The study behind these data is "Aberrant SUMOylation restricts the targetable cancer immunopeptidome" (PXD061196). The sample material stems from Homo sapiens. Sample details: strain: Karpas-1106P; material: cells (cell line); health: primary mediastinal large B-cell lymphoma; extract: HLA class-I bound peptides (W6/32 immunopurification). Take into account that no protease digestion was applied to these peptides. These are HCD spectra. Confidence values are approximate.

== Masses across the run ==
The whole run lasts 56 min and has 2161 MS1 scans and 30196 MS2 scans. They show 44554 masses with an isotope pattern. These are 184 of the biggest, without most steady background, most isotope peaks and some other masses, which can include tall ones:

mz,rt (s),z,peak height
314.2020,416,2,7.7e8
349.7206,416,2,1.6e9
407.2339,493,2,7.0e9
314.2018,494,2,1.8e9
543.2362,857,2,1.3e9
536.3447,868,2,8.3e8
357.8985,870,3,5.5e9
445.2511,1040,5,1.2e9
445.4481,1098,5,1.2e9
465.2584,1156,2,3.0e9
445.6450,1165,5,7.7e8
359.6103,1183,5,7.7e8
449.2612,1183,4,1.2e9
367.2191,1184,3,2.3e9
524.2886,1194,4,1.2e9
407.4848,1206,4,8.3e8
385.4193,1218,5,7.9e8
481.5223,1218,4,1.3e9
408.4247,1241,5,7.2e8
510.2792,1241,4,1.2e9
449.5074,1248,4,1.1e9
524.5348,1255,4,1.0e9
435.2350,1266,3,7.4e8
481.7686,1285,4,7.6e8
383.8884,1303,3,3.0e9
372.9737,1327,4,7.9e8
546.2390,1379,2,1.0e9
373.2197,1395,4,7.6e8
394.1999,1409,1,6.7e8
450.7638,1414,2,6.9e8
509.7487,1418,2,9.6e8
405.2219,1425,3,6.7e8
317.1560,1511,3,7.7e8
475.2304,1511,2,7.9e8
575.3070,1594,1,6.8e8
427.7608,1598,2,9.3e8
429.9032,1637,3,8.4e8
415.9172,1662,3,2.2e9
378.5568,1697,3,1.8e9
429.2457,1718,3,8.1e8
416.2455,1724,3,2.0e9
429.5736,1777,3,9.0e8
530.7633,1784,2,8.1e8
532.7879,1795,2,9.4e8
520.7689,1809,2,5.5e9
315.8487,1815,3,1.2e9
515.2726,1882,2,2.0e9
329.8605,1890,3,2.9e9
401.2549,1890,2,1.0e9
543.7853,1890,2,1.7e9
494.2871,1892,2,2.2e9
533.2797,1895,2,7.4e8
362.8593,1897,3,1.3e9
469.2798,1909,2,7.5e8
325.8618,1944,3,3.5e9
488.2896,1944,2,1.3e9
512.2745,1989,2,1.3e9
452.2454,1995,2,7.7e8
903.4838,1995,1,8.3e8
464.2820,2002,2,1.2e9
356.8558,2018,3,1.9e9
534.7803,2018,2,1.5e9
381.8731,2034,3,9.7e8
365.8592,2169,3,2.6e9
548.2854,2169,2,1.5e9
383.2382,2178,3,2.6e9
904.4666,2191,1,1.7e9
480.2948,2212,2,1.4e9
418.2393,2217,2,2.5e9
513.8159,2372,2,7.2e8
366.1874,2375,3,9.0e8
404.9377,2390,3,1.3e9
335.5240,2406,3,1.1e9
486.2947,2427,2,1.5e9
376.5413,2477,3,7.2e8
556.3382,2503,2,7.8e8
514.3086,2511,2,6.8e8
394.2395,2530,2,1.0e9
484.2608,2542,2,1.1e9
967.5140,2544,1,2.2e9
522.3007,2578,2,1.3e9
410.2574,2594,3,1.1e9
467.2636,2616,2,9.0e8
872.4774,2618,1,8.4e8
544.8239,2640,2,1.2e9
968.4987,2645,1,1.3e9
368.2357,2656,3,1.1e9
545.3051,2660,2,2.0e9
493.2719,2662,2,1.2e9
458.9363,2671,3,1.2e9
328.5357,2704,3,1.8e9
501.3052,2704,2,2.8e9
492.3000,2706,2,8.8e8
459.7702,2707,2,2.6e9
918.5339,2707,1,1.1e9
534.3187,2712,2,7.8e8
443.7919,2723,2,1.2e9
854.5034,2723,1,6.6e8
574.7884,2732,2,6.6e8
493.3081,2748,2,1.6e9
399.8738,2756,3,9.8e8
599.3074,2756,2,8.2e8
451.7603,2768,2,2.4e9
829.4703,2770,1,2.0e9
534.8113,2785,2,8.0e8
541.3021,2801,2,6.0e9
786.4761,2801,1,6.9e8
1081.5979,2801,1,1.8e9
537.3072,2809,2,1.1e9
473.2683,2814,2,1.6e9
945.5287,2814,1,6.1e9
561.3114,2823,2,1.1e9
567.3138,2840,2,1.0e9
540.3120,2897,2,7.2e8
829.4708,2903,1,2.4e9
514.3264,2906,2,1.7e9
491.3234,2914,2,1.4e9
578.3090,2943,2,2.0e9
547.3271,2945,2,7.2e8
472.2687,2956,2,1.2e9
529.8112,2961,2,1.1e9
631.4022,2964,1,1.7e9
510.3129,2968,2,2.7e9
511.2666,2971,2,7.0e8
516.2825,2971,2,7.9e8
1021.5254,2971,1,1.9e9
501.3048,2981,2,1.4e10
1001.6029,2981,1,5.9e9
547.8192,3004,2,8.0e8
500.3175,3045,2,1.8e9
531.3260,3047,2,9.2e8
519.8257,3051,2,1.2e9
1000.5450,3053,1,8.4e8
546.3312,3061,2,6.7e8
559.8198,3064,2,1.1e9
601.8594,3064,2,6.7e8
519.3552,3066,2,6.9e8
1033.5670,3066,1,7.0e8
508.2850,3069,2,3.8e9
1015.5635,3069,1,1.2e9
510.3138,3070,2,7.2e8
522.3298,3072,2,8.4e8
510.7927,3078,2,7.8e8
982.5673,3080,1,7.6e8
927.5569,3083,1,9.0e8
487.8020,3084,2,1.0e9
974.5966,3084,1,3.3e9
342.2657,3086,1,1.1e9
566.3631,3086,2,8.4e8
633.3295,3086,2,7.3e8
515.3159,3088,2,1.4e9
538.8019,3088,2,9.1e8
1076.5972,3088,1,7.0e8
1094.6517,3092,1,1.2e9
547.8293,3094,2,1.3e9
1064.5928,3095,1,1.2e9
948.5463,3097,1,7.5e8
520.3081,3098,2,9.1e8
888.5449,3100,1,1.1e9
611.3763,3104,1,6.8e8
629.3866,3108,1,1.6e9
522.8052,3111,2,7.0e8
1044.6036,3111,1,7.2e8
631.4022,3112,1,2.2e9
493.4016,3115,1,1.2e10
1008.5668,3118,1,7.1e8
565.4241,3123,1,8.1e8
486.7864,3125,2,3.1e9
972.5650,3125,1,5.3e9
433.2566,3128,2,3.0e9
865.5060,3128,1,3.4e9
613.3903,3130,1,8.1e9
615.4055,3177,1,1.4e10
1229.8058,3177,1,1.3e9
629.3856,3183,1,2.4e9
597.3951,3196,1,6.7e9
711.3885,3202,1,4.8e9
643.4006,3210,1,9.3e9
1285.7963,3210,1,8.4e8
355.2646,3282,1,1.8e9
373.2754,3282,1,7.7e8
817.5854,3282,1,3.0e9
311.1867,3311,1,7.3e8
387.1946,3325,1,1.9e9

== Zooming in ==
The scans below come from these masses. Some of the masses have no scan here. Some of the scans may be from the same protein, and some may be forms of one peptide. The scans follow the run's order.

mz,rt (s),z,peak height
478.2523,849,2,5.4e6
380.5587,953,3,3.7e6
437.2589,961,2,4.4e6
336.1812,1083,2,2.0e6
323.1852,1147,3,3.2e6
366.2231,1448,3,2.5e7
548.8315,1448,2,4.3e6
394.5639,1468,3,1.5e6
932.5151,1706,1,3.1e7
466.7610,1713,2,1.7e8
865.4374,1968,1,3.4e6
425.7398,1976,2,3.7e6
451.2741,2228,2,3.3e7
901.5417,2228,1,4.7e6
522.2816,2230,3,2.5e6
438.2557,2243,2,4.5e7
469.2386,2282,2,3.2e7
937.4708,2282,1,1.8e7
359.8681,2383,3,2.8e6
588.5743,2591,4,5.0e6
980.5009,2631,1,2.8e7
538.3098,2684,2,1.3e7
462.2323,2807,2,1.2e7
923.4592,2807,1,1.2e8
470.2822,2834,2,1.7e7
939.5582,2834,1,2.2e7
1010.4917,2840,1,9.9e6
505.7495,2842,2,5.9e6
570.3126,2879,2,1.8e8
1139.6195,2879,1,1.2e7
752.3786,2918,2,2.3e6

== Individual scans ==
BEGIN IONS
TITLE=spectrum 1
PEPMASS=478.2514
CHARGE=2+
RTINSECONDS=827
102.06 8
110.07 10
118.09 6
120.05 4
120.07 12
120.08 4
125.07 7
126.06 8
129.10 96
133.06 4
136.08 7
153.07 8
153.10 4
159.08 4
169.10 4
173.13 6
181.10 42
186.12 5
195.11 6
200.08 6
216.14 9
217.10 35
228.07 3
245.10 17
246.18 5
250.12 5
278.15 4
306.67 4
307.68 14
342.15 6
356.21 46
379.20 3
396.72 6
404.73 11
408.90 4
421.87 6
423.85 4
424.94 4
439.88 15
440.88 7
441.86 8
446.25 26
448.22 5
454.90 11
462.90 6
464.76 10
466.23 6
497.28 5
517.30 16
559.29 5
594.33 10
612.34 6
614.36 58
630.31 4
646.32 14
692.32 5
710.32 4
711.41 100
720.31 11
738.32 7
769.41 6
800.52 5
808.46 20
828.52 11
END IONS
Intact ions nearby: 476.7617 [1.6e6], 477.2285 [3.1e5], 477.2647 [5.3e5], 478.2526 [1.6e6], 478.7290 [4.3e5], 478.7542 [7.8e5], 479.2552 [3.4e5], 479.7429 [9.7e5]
Explained peaks: 118.09 y1 | 120.05 a1 | 181.10 b2-CH4SO | 195.11 int(PP) | 216.14 int(SK) | 217.10 a2 | 245.10 b2 | 246.18 y2 | 278.15 b3-CH4SO | 307.68 y6++ | 342.15 b3 | 356.21 y7++ | 379.20 int(PPPS) | 404.73 y8++ | 446.25 precursor-CH4SO++ | 466.23 int(PPPSS) | 497.28 int(PPSSK) | 517.30 y5 | 559.29 b6-CH4SO | 594.33 int(PPPSSK) | 614.36 y6 | 646.32 b7-CH4SO | 692.32 b7-H2O | 710.32 b7 | 711.41 y7 | 808.46 y8
Proposed peptides: {"M(ox)PPPPSSKV": "secure"}
From: Centriolin (CNTRL, Q7Z7A1)

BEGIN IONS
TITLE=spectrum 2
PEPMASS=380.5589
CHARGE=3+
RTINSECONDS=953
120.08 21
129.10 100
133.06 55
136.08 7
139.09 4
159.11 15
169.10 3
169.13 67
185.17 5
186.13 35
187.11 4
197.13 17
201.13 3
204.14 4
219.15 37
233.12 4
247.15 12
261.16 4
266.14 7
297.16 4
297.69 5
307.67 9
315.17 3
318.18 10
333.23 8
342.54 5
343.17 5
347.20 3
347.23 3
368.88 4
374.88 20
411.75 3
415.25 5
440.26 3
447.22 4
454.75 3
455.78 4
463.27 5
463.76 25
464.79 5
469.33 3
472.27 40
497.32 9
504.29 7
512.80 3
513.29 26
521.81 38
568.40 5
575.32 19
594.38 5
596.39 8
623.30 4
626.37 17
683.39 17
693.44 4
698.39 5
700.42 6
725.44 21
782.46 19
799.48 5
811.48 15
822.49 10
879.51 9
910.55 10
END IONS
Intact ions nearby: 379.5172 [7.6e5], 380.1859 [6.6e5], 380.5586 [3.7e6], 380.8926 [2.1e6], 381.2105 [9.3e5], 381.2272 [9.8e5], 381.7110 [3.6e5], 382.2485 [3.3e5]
Explained peaks: 133.06 y1 | 169.13 a2 | 186.13 int(GK) | 197.13 b2 | 261.16 y2 | 297.16 int(EGK-H2O) | 297.69 b5++ | 315.17 int(EGK) | 318.18 y3 | 347.23 b6++ | 374.88 precursor-NH3+++ | 411.75 b7++ | 440.26 b8++ | 447.22 y4 | 463.27 y8-H2O++ | 463.76 y8-NH3++ | 472.27 y8++ | 497.32 int(VLRQ) | 512.80 y9-H2O++ | 513.29 y9-NH3++ | 521.81 y9++ | 594.38 b5 | 693.44 b6 | 822.49 b7 | 879.51 b8
Proposed peptides: {"PVLRQVEGKN": "secure"}
From: Single-stranded DNA-binding protein, mitochondrial (SSBP1, Q04837)

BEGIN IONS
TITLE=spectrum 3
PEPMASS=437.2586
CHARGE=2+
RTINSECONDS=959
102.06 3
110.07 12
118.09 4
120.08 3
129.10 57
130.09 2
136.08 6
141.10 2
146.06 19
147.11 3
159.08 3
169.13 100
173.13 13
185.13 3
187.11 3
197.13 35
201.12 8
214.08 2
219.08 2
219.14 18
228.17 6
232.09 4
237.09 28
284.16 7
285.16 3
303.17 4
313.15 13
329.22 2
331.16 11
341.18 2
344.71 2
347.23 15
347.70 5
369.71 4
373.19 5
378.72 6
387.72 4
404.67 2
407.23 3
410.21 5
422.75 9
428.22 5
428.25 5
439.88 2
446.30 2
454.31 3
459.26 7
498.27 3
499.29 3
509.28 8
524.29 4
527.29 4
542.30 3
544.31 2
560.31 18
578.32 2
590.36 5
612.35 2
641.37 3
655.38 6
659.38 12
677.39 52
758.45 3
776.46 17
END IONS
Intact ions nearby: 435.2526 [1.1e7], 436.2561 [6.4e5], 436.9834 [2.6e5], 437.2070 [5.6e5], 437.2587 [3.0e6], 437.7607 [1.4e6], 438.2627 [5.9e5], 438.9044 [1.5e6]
Explained peaks: 118.09 y1 | 169.13 a2 | 187.11 int(VS) | 197.13 b2 | 201.12 y2-H2O | 214.08 int(SGS-H2O) | 219.14 y2 | 228.17 int(VK) | 232.09 int(SGS) | 284.16 b3 | 329.22 y3-H2O | 331.16 int(VSGS) | 341.18 b4 | 347.23 y3 | 369.71 b8-H2O++ | 378.72 b8++ | 410.21 b5-H2O | 428.22 b5 | 428.25 precursor-H2O++ | 446.30 y4 | 499.29 a6 | 509.28 b6-H2O | 527.29 b6 | 590.36 y6 | 655.38 b7 | 659.38 y7-H2O | 677.39 y7 | 758.45 y8-H2O | 776.46 y8
Proposed peptides: {"PVSGSVKTV": "secure"}
From: Rab3 GTPase-activating protein non-catalytic subunit (RAB3GAP2, Q9H2M9)

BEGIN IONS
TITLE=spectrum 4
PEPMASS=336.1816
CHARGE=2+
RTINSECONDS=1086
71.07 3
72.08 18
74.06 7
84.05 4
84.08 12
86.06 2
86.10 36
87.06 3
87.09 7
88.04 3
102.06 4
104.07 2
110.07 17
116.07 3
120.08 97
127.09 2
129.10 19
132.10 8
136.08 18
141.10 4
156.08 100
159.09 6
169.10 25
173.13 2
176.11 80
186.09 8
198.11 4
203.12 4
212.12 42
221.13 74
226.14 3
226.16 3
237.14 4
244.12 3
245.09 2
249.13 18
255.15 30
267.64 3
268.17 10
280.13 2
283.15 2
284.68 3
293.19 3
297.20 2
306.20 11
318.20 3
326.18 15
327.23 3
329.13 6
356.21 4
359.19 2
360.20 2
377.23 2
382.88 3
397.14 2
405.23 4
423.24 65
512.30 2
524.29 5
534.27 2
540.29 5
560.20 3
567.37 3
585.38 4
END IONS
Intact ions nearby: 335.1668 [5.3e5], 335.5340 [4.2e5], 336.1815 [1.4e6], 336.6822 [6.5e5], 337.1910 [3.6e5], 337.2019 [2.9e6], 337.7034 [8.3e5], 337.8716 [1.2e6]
Explained peaks: no assignments
Proposed peptides: unknown

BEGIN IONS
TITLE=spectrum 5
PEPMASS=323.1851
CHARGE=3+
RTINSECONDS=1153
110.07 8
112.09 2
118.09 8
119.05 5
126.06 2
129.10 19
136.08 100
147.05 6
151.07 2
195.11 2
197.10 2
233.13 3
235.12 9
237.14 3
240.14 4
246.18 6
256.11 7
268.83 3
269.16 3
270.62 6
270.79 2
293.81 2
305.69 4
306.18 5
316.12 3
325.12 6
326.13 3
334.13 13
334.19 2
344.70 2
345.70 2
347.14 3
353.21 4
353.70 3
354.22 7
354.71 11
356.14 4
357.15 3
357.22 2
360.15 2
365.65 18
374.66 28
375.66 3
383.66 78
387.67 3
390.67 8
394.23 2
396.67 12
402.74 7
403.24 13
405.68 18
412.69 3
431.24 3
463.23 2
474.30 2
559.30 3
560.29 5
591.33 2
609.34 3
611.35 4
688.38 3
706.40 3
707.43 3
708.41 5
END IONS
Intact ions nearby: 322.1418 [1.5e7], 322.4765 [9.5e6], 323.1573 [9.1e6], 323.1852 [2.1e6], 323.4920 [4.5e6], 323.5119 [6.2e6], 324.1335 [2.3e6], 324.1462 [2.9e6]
Explained peaks: 110.07 immonium H | 118.09 y1 | 136.08 immonium Y | 233.13 a2 | 246.18 y2 | 268.83 y7+++ | 305.69 y5++ | 334.19 int(PHV) | 345.70 y6-NH3++ | 354.22 y6++ | 357.22 y3-NH3 | 394.23 y7-NH3++ | 402.74 y7++ | 431.24 int(PPHV) | 559.30 int(PPHVQ) | 707.43 y6
Proposed peptides: {"YPPHVQKV": "secure"}
From: Sentrin-specific protease 6 (SENP6, Q9GZR1)

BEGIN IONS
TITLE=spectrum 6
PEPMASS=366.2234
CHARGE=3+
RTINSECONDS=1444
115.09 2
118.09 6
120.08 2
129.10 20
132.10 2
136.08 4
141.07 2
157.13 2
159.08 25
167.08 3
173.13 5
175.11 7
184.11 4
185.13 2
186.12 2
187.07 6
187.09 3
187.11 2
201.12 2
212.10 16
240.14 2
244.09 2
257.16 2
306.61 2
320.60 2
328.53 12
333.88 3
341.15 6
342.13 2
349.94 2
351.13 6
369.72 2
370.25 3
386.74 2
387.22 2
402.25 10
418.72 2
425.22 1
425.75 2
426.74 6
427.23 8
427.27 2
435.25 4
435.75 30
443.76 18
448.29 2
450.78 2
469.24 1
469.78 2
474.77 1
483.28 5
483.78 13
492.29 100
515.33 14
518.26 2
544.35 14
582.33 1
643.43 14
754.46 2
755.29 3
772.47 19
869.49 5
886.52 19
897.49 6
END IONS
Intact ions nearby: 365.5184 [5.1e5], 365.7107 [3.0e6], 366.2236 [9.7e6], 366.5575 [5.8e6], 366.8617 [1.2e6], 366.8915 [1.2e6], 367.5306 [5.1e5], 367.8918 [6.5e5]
Explained peaks: 132.10 y1 | 184.11 int(PN-CO) | 212.10 int(PN) | 244.09 int(NE) | 328.53 y8+++ | 341.15 int(PNE) | 386.74 y6++ | 402.25 y3 | 435.25 y7-NH3++ | 443.76 y7++ | 469.24 int(PNEK) | 474.77 b8-NH3++ | 483.28 b8++ | 483.78 y8-NH3++ | 492.29 y8++ | 515.33 y4 | 582.33 b5 | 643.43 y5 | 754.46 y6-H2O | 772.47 y6 | 869.49 y7-NH3 | 886.52 y7
Proposed peptides: {"IPNEKIRNI": "secure"}
From: Elongation factor G, mitochondrial (GFM1, Q96RP9)

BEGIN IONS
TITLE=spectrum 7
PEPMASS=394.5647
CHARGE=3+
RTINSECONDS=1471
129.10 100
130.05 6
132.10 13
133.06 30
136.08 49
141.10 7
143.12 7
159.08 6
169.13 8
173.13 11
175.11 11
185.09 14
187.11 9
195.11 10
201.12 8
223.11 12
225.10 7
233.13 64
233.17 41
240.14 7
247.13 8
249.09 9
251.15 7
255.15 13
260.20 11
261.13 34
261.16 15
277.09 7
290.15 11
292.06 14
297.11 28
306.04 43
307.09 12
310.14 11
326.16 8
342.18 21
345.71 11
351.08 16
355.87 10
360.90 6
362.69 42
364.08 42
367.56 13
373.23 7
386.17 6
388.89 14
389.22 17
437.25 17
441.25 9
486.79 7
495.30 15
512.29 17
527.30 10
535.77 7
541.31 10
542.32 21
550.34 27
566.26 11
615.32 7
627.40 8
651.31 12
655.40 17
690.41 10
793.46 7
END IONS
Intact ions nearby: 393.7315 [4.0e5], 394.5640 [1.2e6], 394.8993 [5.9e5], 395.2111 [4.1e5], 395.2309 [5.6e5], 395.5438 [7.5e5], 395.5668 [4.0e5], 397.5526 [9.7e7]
Explained peaks: 136.08 immonium Y | 195.11 b3++ | 373.23 precursor-CH4SO+++ | 388.89 precursor-NH3+++ | 389.22 b3 | 437.25 y3 | 495.30 y8-CH4SO++ | 527.30 y8++ | 550.34 y4 | 615.32 b5-NH3 | 793.46 y6
Proposed peptides: {"KM(ox)LDKLRYV": "probable"}
From: Dystrobrevin beta (DTNB, O60941)

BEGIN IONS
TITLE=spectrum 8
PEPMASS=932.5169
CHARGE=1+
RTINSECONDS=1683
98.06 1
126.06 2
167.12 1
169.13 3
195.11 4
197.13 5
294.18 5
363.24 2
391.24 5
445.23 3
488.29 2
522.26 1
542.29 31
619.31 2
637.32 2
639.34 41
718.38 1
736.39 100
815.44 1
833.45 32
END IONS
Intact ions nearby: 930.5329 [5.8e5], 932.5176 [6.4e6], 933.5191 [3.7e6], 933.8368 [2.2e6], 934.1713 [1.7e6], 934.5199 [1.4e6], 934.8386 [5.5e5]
Explained peaks: 167.12 int(PP-CO) | 169.13 a2 | 195.11 int(PP) | 197.13 b2 | 294.18 b3 | 363.24 a4 | 391.24 b4 | 445.23 y4 | 488.29 b5 | 522.26 int(PPPTE) | 542.29 y5 | 619.31 int(PPPPTE) | 639.34 y6 | 718.38 y7-H2O | 736.39 y7 | 815.44 b8 | 833.45 y8
Proposed peptides: {"VPPPPPTEV": "secure"}
From: Ecto-NOX disulfide-thiol exchanger 1 (ENOX1, Q8TC92)

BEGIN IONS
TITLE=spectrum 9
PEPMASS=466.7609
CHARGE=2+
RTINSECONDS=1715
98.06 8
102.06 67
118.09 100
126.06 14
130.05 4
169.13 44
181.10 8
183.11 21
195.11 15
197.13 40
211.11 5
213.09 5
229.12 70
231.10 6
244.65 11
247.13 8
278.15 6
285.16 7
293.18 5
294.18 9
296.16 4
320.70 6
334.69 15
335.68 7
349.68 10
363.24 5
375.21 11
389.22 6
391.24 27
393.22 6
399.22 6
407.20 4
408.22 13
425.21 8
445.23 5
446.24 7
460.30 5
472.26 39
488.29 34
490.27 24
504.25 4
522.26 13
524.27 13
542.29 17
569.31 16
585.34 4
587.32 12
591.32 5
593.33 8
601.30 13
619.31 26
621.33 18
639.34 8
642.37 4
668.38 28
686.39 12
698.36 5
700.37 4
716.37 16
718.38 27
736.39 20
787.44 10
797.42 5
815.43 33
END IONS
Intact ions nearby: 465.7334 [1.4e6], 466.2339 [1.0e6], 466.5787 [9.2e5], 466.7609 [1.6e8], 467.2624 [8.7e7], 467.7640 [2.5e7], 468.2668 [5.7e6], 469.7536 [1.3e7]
Same neutral mass as scan 8, at another charge. The peaks in common include scan 8's b3, b4, b5, b8, y4, y5, y6 and y7.
Explained peaks: 102.06 immonium E | 118.09 y1 | 169.13 a2 | 195.11 int(PP) | 197.13 b2 | 213.09 int(TE-H2O) | 229.12 y2-H2O | 231.10 int(TE) | 247.13 y2 | 278.15 int(PPT-H2O) | 294.18 b3 | 296.16 int(PPT) | 363.24 a4 | 389.22 int(PPPP) | 391.24 b4 | 393.22 int(PPPT) | 425.21 int(PPTE) | 445.23 y4 | 460.30 a5 | 488.29 b5 | 490.27 int(PPPPT) | 522.26 int(PPPTE) | 524.27 y5-H2O | 542.29 y5 | 585.34 b6 | 587.32 int(PPPPPT) | 619.31 int(PPPPTE) | 621.33 y6-H2O | 639.34 y6 | 668.38 b7-H2O | 686.39 b7 | 718.38 y7-H2O | 736.39 y7 | 787.44 a8 | 797.42 b8-H2O | 815.43 b8
Proposed peptides: {"VPPPPPTEV": "favoured", "PVPPPPTEV": "outside chance"}
From: Ecto-NOX disulfide-thiol exchanger 1 (ENOX1, Q8TC92), if the peptide is right

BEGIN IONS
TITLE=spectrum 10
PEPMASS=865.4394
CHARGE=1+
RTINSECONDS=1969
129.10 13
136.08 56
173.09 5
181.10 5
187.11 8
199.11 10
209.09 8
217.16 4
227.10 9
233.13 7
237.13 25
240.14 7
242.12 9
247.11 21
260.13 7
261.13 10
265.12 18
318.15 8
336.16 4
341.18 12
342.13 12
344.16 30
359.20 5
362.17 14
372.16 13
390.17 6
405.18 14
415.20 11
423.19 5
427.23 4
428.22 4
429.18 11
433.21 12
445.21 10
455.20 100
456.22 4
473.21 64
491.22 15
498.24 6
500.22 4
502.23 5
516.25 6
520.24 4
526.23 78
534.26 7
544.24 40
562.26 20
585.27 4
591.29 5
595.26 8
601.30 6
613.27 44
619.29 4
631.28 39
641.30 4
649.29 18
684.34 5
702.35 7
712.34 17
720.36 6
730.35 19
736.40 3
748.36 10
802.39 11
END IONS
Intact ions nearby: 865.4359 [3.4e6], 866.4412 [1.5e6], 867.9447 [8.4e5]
Explained peaks: 136.08 immonium Y | 199.11 a2 | 217.16 y2 | 227.10 b2 | 242.12 int(TAS-H2O) | 260.13 int(TAS) | 318.15 int(YTA-H2O) | 336.16 int(YTA) | 359.20 int(TASV) | 362.17 a3 | 390.17 b3 | 423.19 int(YTAS) | 433.21 int(PYTA) | 473.21 b4-H2O | 491.22 b4 | 520.24 int(PYTAS) | 534.26 a5 | 544.24 b5-H2O | 562.26 b5 | 631.28 b6-H2O | 649.29 b6 | 720.36 a7 | 730.35 b7-H2O | 736.40 y7 | 748.36 b7
Proposed peptides: {"EPYTASVV": "secure"}
From: Cyclic AMP-responsive element-binding protein 3-like protein 2 (CREB3L2, Q70SY1)

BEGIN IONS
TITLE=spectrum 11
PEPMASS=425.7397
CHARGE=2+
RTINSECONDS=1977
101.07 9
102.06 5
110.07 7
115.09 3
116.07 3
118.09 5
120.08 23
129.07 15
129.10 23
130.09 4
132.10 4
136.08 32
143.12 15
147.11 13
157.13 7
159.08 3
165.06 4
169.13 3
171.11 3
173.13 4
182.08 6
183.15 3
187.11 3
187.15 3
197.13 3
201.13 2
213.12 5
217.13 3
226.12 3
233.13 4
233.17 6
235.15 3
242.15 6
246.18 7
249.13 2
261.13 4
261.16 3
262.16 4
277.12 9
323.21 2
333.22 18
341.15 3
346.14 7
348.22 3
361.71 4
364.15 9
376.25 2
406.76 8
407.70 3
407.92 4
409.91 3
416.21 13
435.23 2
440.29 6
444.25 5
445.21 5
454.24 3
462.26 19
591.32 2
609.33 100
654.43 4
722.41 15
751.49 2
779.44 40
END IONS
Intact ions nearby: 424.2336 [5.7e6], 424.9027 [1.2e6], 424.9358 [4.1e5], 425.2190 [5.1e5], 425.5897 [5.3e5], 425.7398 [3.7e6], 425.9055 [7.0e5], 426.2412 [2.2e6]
Explained peaks: no assignments
Proposed peptides: not identified

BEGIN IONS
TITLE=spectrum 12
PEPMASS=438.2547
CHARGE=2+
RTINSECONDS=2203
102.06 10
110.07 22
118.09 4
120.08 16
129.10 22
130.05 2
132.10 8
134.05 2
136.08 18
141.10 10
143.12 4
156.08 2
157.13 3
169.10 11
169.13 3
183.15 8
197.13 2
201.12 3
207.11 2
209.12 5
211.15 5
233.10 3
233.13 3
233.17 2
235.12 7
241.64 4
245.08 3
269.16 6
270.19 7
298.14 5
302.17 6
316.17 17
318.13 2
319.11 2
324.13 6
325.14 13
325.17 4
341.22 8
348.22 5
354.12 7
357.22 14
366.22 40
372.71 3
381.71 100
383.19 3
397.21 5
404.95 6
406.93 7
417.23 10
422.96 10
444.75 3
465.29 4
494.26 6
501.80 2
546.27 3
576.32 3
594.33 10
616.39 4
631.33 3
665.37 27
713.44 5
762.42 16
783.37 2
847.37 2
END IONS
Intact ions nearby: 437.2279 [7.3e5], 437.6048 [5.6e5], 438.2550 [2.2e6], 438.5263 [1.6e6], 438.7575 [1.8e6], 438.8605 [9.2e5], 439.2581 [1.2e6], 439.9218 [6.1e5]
Explained peaks: 102.06 immonium E | 110.07 immonium H | 132.10 y1 | 141.10 int(PA-CO) | 169.10 int(PA) | 169.13 int(VP-CO) | 183.15 a2 | 197.13 int(VP) | 211.15 b2 | 235.12 int(PH) | 269.16 y2 | 298.14 int(PAE) | 366.22 y3 | 372.71 b7++ | 381.71 y7++ | 397.21 int(PAEV) | 465.29 y4 | 494.26 int(PAEVP) | 576.32 y5-H2O | 594.33 y5 | 631.33 int(PAEVPH) | 665.37 y6 | 762.42 y7
Proposed peptides: {"IPAEVPHI": "secure"}
From: Protein ELYS (AHCTF1, Q8WYP5)

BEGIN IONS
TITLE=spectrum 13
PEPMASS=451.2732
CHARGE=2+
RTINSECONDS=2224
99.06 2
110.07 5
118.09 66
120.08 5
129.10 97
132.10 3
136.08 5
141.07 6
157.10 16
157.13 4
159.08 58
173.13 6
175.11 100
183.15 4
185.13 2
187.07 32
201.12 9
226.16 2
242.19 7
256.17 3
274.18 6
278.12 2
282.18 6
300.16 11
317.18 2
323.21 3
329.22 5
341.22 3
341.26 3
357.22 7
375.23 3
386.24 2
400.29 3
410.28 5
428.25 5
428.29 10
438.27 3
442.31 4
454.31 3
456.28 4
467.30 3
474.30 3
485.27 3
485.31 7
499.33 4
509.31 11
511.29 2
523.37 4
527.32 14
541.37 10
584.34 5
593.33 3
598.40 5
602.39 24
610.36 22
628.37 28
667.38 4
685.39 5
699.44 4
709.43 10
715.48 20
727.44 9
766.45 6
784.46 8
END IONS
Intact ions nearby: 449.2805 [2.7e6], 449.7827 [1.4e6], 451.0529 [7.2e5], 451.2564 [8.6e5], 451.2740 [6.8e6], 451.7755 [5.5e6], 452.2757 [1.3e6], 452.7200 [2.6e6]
Explained peaks: 118.09 y1 | 157.10 y2-H2O | 157.13 int(AL-CO) | 159.08 a2 | 173.13 int(VT-CO) | 175.11 y2 | 185.13 int(AL) | 187.07 b2 | 201.12 int(VT) | 242.19 int(LK) | 256.17 y3-H2O | 274.18 y3 | 300.16 b3 | 329.22 int(KVT) | 341.26 int(LKV) | 357.22 y4-H2O | 375.23 y4 | 428.25 b4 | 428.29 int(KVTV) | 442.31 int(LKVT) | 456.28 y5-H2O | 474.30 y5 | 499.33 a5 | 509.31 b5-H2O | 527.32 b5 | 602.39 y6 | 610.36 b6-H2O | 628.37 b6 | 699.44 a7 | 709.43 b7-H2O | 715.48 y7 | 727.44 b7 | 766.45 b8-H2O | 784.46 b8
Proposed peptides: {"DALKVTVGV": "secure"}
From: Hexokinase-2 (HK2, P52789)

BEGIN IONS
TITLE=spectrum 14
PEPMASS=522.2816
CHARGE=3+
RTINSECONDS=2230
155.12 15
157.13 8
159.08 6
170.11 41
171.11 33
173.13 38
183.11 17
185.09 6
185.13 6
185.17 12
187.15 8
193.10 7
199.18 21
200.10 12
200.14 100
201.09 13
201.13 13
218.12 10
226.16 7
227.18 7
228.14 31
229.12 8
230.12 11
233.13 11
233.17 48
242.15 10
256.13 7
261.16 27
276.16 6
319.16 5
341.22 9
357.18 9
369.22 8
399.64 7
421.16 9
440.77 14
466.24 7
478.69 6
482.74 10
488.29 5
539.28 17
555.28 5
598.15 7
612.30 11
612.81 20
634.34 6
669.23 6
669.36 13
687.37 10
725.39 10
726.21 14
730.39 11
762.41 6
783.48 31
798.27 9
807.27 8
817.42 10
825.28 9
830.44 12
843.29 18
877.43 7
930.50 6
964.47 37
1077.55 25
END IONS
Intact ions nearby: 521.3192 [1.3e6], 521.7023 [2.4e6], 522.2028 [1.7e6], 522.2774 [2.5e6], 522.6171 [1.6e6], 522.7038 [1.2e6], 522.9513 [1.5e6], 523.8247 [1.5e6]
Explained peaks: 200.14 a2 | 228.14 b2 | 276.16 y2 | 341.22 b3 | 482.74 y8++ | 488.29 b4 | 539.28 y9++ | 612.81 y10++ | 634.34 y5 | 669.36 y11++ | 762.41 y6 | 877.43 y7 | 964.47 y8 | 1077.55 y9
Proposed peptides: {"NIIFLSDQTKEKE": "secure"}
From: Single-stranded DNA-binding protein, mitochondrial (SSBP1, Q04837)

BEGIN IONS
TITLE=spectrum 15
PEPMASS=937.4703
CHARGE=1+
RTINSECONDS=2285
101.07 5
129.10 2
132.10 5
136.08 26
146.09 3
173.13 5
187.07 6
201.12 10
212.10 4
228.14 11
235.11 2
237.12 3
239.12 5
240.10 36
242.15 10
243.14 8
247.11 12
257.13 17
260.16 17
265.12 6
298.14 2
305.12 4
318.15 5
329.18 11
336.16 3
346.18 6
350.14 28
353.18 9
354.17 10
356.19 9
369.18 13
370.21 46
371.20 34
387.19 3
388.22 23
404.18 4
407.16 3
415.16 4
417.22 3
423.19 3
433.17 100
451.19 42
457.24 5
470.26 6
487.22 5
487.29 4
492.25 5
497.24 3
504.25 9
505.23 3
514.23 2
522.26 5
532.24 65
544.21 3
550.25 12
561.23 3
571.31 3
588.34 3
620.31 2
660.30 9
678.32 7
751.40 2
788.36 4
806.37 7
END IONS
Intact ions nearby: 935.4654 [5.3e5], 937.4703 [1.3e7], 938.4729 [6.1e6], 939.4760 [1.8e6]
Explained peaks: 101.07 immonium Q | 132.10 y1 | 136.08 immonium Y | 173.13 int(TV-CO) | 187.07 b2 | 201.12 int(TV) | 228.14 int(VQ) | 235.11 int(AY) | 237.12 int(YT-CO) | 242.15 y2-H2O | 247.11 int(YT-H2O) | 257.13 int(QQ) | 260.16 y2 | 265.12 int(YT) | 318.15 int(AYT-H2O) | 329.18 int(TVQ) | 336.16 int(AYT) | 350.14 b3 | 356.19 int(VQQ) | 370.21 y3-H2O | 388.22 y3 | 423.19 a4 | 433.17 b4-H2O | 451.19 b4 | 457.24 int(TVQQ) | 470.26 y4-NH3 | 487.29 y4 | 492.25 int(YTVQ) | 522.26 a5 | 532.24 b5-H2O | 550.25 b5 | 571.31 y5-NH3 | 588.34 y5 | 660.30 b6-H2O | 678.32 b6 | 751.40 y6 | 788.36 b7-H2O | 806.37 b7
Proposed peptides: {"DAYTVQQL": "secure"}
From: Cullin-1 (CUL1, Q13616)

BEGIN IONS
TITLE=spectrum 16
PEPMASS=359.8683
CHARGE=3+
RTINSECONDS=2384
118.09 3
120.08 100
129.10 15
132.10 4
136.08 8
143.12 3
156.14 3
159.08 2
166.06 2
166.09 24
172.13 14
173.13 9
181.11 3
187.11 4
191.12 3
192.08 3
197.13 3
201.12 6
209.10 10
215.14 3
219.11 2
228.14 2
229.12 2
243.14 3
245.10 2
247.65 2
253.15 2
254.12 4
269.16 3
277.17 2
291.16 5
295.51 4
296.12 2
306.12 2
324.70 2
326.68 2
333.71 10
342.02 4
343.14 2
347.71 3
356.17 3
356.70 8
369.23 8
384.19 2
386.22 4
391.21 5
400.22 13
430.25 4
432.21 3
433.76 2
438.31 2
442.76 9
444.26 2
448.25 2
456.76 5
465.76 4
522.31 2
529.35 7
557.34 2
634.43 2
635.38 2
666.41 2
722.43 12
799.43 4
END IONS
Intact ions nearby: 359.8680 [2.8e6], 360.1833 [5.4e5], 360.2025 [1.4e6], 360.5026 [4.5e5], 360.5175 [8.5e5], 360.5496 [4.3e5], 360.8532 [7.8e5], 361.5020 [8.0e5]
Explained peaks: 120.08 immonium F | 166.09 y1 | 173.13 int(SI-CO) | 181.11 int(AH-CO) | 191.12 a2 | 201.12 int(SI) | 209.10 int(AH) | 219.11 b2 | 356.17 b3 | 356.70 b6++ | 391.21 b7-H2O++ | 400.22 b7++ | 430.25 y7++ | 444.26 int(SIRS) | 448.25 b8-NH3++ | 456.76 b8++ | 465.76 y8++ | 522.31 y4 | 722.43 y6 | 799.43 b7
Proposed peptides: {"FAHSIRSIF": "secure"}
From: WASH complex subunit 4 (WASHC4, Q2M389)

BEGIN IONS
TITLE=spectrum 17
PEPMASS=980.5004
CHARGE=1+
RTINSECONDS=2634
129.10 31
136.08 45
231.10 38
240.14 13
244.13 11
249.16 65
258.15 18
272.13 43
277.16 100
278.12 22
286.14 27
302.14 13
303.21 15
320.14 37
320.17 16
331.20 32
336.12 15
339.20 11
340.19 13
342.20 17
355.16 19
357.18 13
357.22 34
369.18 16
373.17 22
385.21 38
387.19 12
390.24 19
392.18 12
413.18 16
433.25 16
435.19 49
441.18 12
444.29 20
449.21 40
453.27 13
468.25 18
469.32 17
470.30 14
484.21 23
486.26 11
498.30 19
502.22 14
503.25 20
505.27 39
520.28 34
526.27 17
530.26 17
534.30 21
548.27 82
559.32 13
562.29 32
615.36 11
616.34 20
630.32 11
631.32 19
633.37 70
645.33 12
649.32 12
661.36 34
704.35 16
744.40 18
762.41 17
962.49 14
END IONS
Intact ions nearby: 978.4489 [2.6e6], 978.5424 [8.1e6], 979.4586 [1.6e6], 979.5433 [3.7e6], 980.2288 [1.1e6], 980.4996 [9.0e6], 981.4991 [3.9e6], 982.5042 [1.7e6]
Explained peaks: 136.08 immonium Y | 240.14 int(GVT-H2O) | 249.16 a2 | 258.15 int(GVT) | 272.13 int(DGV) | 277.16 b2 | 286.14 int(LDG) | 302.14 y3-H2O | 320.14 y3 | 342.20 int(LLD) | 373.17 int(DGVT) | 385.21 int(LDGV) | 387.19 int(GVTE) | 390.24 b3 | 505.27 b4 | 534.30 a5 | 562.29 b5 | 633.37 a6 | 661.36 b6 | 704.35 y7 | 744.40 b7-H2O | 762.41 b7 | 962.49 precursor-H2O
Proposed peptides: {"YLLDGVTEA": "secure"}
From: Protein ELYS (AHCTF1, Q8WYP5)

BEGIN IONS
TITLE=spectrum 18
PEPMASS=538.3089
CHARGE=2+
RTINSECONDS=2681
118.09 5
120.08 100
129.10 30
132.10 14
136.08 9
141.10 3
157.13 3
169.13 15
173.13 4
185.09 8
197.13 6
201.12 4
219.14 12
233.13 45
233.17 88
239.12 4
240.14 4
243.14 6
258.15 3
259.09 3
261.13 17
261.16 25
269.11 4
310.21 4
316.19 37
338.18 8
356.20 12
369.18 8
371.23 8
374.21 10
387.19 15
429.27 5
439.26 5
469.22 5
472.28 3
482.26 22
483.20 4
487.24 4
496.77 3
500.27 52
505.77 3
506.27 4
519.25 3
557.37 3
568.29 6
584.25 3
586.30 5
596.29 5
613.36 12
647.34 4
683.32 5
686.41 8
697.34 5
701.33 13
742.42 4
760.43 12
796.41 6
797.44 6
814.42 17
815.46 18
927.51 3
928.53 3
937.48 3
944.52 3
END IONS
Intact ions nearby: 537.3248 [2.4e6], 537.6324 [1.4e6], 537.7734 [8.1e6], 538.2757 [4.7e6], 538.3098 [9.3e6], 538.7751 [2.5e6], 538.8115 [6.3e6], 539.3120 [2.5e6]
Explained peaks: 120.08 immonium F | 132.10 y1 | 185.09 int(PS) | 201.12 y2-H2O | 219.14 y2 | 233.17 a2 | 240.14 int(EK-H2O) | 243.14 int(LE) | 258.15 int(EK) | 259.09 int(EE) | 261.16 b2 | 316.19 y3 | 369.18 int(EEK-H2O) | 371.23 int(EKI) | 387.19 int(EEK) | 429.27 y4 | 500.27 int(LEEK) | 519.25 b4 | 557.37 y5 | 647.34 b5 | 686.41 y6 | 742.42 b6-H2O | 760.43 b6 | 797.44 y7-H2O | 815.46 y7 | 944.52 b8
Proposed peptides: {"FLEEKIPSI": "secure"}
From: Elongation factor G, mitochondrial (GFM1, Q96RP9)

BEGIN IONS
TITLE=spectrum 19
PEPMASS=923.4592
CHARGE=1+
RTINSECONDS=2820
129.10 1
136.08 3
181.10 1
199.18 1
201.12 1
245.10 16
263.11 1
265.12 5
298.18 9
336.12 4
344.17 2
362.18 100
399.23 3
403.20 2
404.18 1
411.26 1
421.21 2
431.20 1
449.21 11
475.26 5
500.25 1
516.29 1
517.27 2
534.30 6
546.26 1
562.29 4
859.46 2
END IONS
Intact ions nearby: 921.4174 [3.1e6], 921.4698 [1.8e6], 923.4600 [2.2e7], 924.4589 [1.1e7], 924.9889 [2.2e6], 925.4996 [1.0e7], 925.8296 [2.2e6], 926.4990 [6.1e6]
Explained peaks: 136.08 immonium Y | 201.12 y2-CH4SO | 245.10 int(PM(ox)) | 265.12 y2 | 298.18 y3-CH4SO | 336.12 int(GYD) | 344.17 y3-H2O | 362.18 y3 | 411.26 y4-CH4SO | 421.21 a4 | 431.20 b4-H2O | 449.21 b4 | 475.26 y4 | 534.30 a5 | 562.29 b5 | 859.46 precursor-CH4SO
Proposed peptides: {"LGYDLPM(ox)V": "probable"}
From: Spectrin alpha chain, non-erythrocytic 1 (SPTAN1, Q13813)

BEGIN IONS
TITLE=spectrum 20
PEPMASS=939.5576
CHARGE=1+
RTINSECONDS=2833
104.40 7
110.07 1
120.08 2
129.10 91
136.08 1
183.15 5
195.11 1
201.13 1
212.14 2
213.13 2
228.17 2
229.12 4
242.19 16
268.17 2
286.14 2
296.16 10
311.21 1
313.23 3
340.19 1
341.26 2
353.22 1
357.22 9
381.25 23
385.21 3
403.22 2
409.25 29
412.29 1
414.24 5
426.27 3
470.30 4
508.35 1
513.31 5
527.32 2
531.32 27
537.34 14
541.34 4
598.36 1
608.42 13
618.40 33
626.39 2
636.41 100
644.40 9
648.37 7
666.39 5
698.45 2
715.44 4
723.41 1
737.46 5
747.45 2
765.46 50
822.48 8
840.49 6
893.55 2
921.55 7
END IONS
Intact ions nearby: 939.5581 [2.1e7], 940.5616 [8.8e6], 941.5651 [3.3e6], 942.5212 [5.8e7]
Explained peaks: 201.13 int(VE-CO) | 228.17 int(KV) | 229.12 int(VE) | 242.19 int(LK) | 268.17 a3 | 286.14 y3-H2O | 296.16 b3 | 313.23 int(ALK) | 341.26 int(LKV) | 357.22 int(KVE) | 381.25 a4 | 385.21 y4-H2O | 403.22 y4 | 409.25 b4 | 412.29 int(ALKV) | 414.24 int(KVEG) | 470.30 int(LKVE) | 513.31 y5-H2O | 531.32 y5 | 537.34 b5 | 608.42 a6 | 618.40 b6-H2O | 626.39 y6-H2O | 636.41 b6 | 644.40 y6 | 715.44 y7 | 737.46 a7 | 747.45 b7-H2O | 765.46 b7 | 822.48 b8 | 921.55 precursor-H2O
Proposed peptides: {"(pyro)-QLALKVEGV": "secure"}
From: Integrator complex subunit 7 (INTS7, Q9NVH2)

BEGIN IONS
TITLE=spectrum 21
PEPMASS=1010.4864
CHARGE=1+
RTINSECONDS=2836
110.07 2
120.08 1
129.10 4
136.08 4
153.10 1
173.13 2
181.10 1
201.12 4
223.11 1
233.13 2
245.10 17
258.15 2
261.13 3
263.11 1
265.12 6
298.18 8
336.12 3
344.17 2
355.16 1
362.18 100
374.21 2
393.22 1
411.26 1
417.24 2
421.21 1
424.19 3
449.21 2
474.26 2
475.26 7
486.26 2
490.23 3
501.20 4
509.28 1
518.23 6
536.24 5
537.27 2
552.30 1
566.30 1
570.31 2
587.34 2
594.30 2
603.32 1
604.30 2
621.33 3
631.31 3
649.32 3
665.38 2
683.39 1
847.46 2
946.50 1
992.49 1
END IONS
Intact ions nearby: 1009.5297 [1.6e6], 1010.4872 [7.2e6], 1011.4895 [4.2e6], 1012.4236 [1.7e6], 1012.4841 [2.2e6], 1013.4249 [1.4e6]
Compared with scan 19, the neutral mass is about 87.03 Da heavier. Shared peaks include scan 19's y2, y3 and y4. Shifted by that mass: that scan's b4 to 536.24 (b5 here), b5 to 649.32 (b6 here).
Explained peaks: 136.08 immonium Y | 173.13 a2 | 201.12 b2 | 245.10 int(PM(ox)) | 258.15 b3 | 265.12 y2 | 298.18 y3-CH4SO | 336.12 int(GYD) | 344.17 y3-H2O | 362.18 y3 | 393.22 a4 | 411.26 y4-CH4SO | 421.21 b4 | 449.21 int(LGYD) | 475.26 y4 | 518.23 b5-H2O | 536.24 b5 | 621.33 a6 | 631.31 b6-H2O | 649.32 b6 | 946.50 precursor-CH4SO
Proposed peptides: {"SLGYDLPM(ox)V": "probable"}
From: Spectrin alpha chain, non-erythrocytic 1 (SPTAN1, Q13813)

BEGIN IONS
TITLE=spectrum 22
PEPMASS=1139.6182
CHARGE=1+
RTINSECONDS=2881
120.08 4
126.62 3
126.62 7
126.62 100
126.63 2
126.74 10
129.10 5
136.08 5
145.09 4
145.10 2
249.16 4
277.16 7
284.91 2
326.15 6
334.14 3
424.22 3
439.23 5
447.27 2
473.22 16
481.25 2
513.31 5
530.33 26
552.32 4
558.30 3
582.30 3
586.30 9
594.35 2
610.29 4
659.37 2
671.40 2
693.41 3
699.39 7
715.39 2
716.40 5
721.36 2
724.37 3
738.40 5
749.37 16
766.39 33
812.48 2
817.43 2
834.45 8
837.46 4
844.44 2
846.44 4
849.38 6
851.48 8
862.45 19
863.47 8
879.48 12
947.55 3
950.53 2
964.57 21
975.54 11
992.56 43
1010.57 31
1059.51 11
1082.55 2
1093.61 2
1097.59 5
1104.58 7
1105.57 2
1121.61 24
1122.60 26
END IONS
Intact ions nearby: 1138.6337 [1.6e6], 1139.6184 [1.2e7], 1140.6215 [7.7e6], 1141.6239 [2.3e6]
Explained peaks: 120.08 immonium F | 136.08 immonium Y | 249.16 a2 | 277.16 b2 | 334.14 int(FGE) | 424.22 b3 | 481.25 b4 | 513.31 y4-NH3 | 530.33 y4 | 582.30 a5 | 610.29 b5 | 659.37 y5 | 716.40 y6 | 738.40 a6 | 749.37 b6-NH3 | 766.39 b6 | 846.44 y7-NH3 | 851.48 a7 | 862.45 b7-NH3 | 863.47 y7 | 879.48 b7 | 964.57 a8 | 975.54 b8-NH3 | 992.56 b8 | 1121.61 precursor-H2O | 1122.60 precursor-NH3
Proposed peptides: {"YLFGERLLE": "secure"}
From: MKI67 FHA domain-interacting nucleolar phosphoprotein (NIFK, Q9BYG3)

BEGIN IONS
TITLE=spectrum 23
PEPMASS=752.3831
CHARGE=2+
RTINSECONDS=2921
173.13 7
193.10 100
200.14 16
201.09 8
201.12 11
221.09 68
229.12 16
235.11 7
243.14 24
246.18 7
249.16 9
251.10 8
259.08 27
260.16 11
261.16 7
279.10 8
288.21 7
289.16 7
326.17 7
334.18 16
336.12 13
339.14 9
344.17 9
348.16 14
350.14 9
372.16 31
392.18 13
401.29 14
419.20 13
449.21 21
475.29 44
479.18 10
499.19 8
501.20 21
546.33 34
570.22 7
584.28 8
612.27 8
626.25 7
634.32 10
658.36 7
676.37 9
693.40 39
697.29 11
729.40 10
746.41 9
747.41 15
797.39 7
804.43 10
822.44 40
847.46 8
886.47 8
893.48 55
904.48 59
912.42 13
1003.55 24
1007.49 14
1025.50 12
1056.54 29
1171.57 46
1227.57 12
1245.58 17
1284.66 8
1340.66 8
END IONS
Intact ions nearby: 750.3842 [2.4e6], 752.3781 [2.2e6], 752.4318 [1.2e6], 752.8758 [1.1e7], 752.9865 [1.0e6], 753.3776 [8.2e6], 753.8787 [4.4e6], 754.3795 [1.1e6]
Explained peaks: 259.08 b2 | 288.21 y2 | 344.17 a3 | 372.16 b3 | 401.29 y3 | 501.20 b4 | 746.41 y6 | 847.46 y7 | 886.47 y8-H2O | 904.48 y8 | 1003.55 y9
Proposed peptides: {"(pyro)-QM(ox)LEVGTTEDLRL": "probable"}
From: Unhealthy ribosome biogenesis protein 2 homolog (URB2, Q14146)

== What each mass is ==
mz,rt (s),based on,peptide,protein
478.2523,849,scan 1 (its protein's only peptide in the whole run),M(ox)PPPPSSKV,CNTRL (rests on one peptide)
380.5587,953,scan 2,PVLRQVEGKN,SSBP1
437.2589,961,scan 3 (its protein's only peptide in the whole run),PVSGSVKTV,RAB3GAP2 (rests on one peptide)
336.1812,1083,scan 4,not assigned,-
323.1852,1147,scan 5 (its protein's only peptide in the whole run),YPPHVQKV,SENP6 (rests on one peptide)
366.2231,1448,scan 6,IPNEKIRNI,GFM1
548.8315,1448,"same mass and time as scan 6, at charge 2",IPNEKIRNI,GFM1
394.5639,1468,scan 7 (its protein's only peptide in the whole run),KM(ox)LDKLRYV,DTNB (rests on one peptide)
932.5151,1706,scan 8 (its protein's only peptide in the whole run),VPPPPPTEV,ENOX1 (rests on one peptide)
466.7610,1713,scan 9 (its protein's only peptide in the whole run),VPPPPPTEV (uncertain),"ENOX1, if the peptide is right (rests on one peptide)"
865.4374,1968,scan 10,EPYTASVV,CREB3L2
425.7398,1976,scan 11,not assigned,-
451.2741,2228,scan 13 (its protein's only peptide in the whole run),DALKVTVGV,HK2 (rests on one peptide)
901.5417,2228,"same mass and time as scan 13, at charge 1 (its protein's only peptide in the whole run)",DALKVTVGV,HK2 (rests on one peptide)
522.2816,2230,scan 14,NIIFLSDQTKEKE,SSBP1
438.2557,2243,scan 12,IPAEVPHI,AHCTF1
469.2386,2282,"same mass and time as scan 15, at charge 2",DAYTVQQL,CUL1
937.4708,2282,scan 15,DAYTVQQL,CUL1
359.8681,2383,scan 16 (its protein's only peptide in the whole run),FAHSIRSIF,WASHC4 (rests on one peptide)
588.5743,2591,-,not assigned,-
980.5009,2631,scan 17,YLLDGVTEA,AHCTF1
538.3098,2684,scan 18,FLEEKIPSI,GFM1
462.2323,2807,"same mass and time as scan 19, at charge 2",LGYDLPM(ox)V,SPTAN1
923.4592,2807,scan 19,LGYDLPM(ox)V,SPTAN1
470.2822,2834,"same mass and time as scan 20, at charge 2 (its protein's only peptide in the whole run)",(pyro)-QLALKVEGV,INTS7 (rests on one peptide)
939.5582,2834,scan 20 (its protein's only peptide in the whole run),(pyro)-QLALKVEGV,INTS7 (rests on one peptide)
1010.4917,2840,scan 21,SLGYDLPM(ox)V,SPTAN1
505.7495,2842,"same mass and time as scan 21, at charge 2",SLGYDLPM(ox)V,SPTAN1
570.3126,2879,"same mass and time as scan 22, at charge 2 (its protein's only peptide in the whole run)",YLFGERLLE,NIFK (rests on one peptide)
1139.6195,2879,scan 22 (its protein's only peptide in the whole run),YLFGERLLE,NIFK (rests on one peptide)
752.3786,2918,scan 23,(pyro)-QM(ox)LEVGTTEDLRL,URB2

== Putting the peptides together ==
- Scans 2 and 14: 2 peptides of Single-stranded DNA-binding protein, mitochondrial (SSBP1, Q04837). These scans cover residues 43-52 and 136-148 of its 148 residues.
- Scans 6 and 18: 2 peptides of Elongation factor G, mitochondrial (GFM1, Q96RP9). These scans cover residues 41-49 and 268-276 of its 751 residues.
- Scans 12 and 17: 2 peptides of Protein ELYS (AHCTF1, Q8WYP5). These scans cover residues 193-200 and 762-770 of its 2266 residues.
- Scans 19 and 21: 2 peptides of Spectrin alpha chain, non-erythrocytic 1 (SPTAN1, Q13813). These scans cover residues 2354-2362 of its 2472 residues.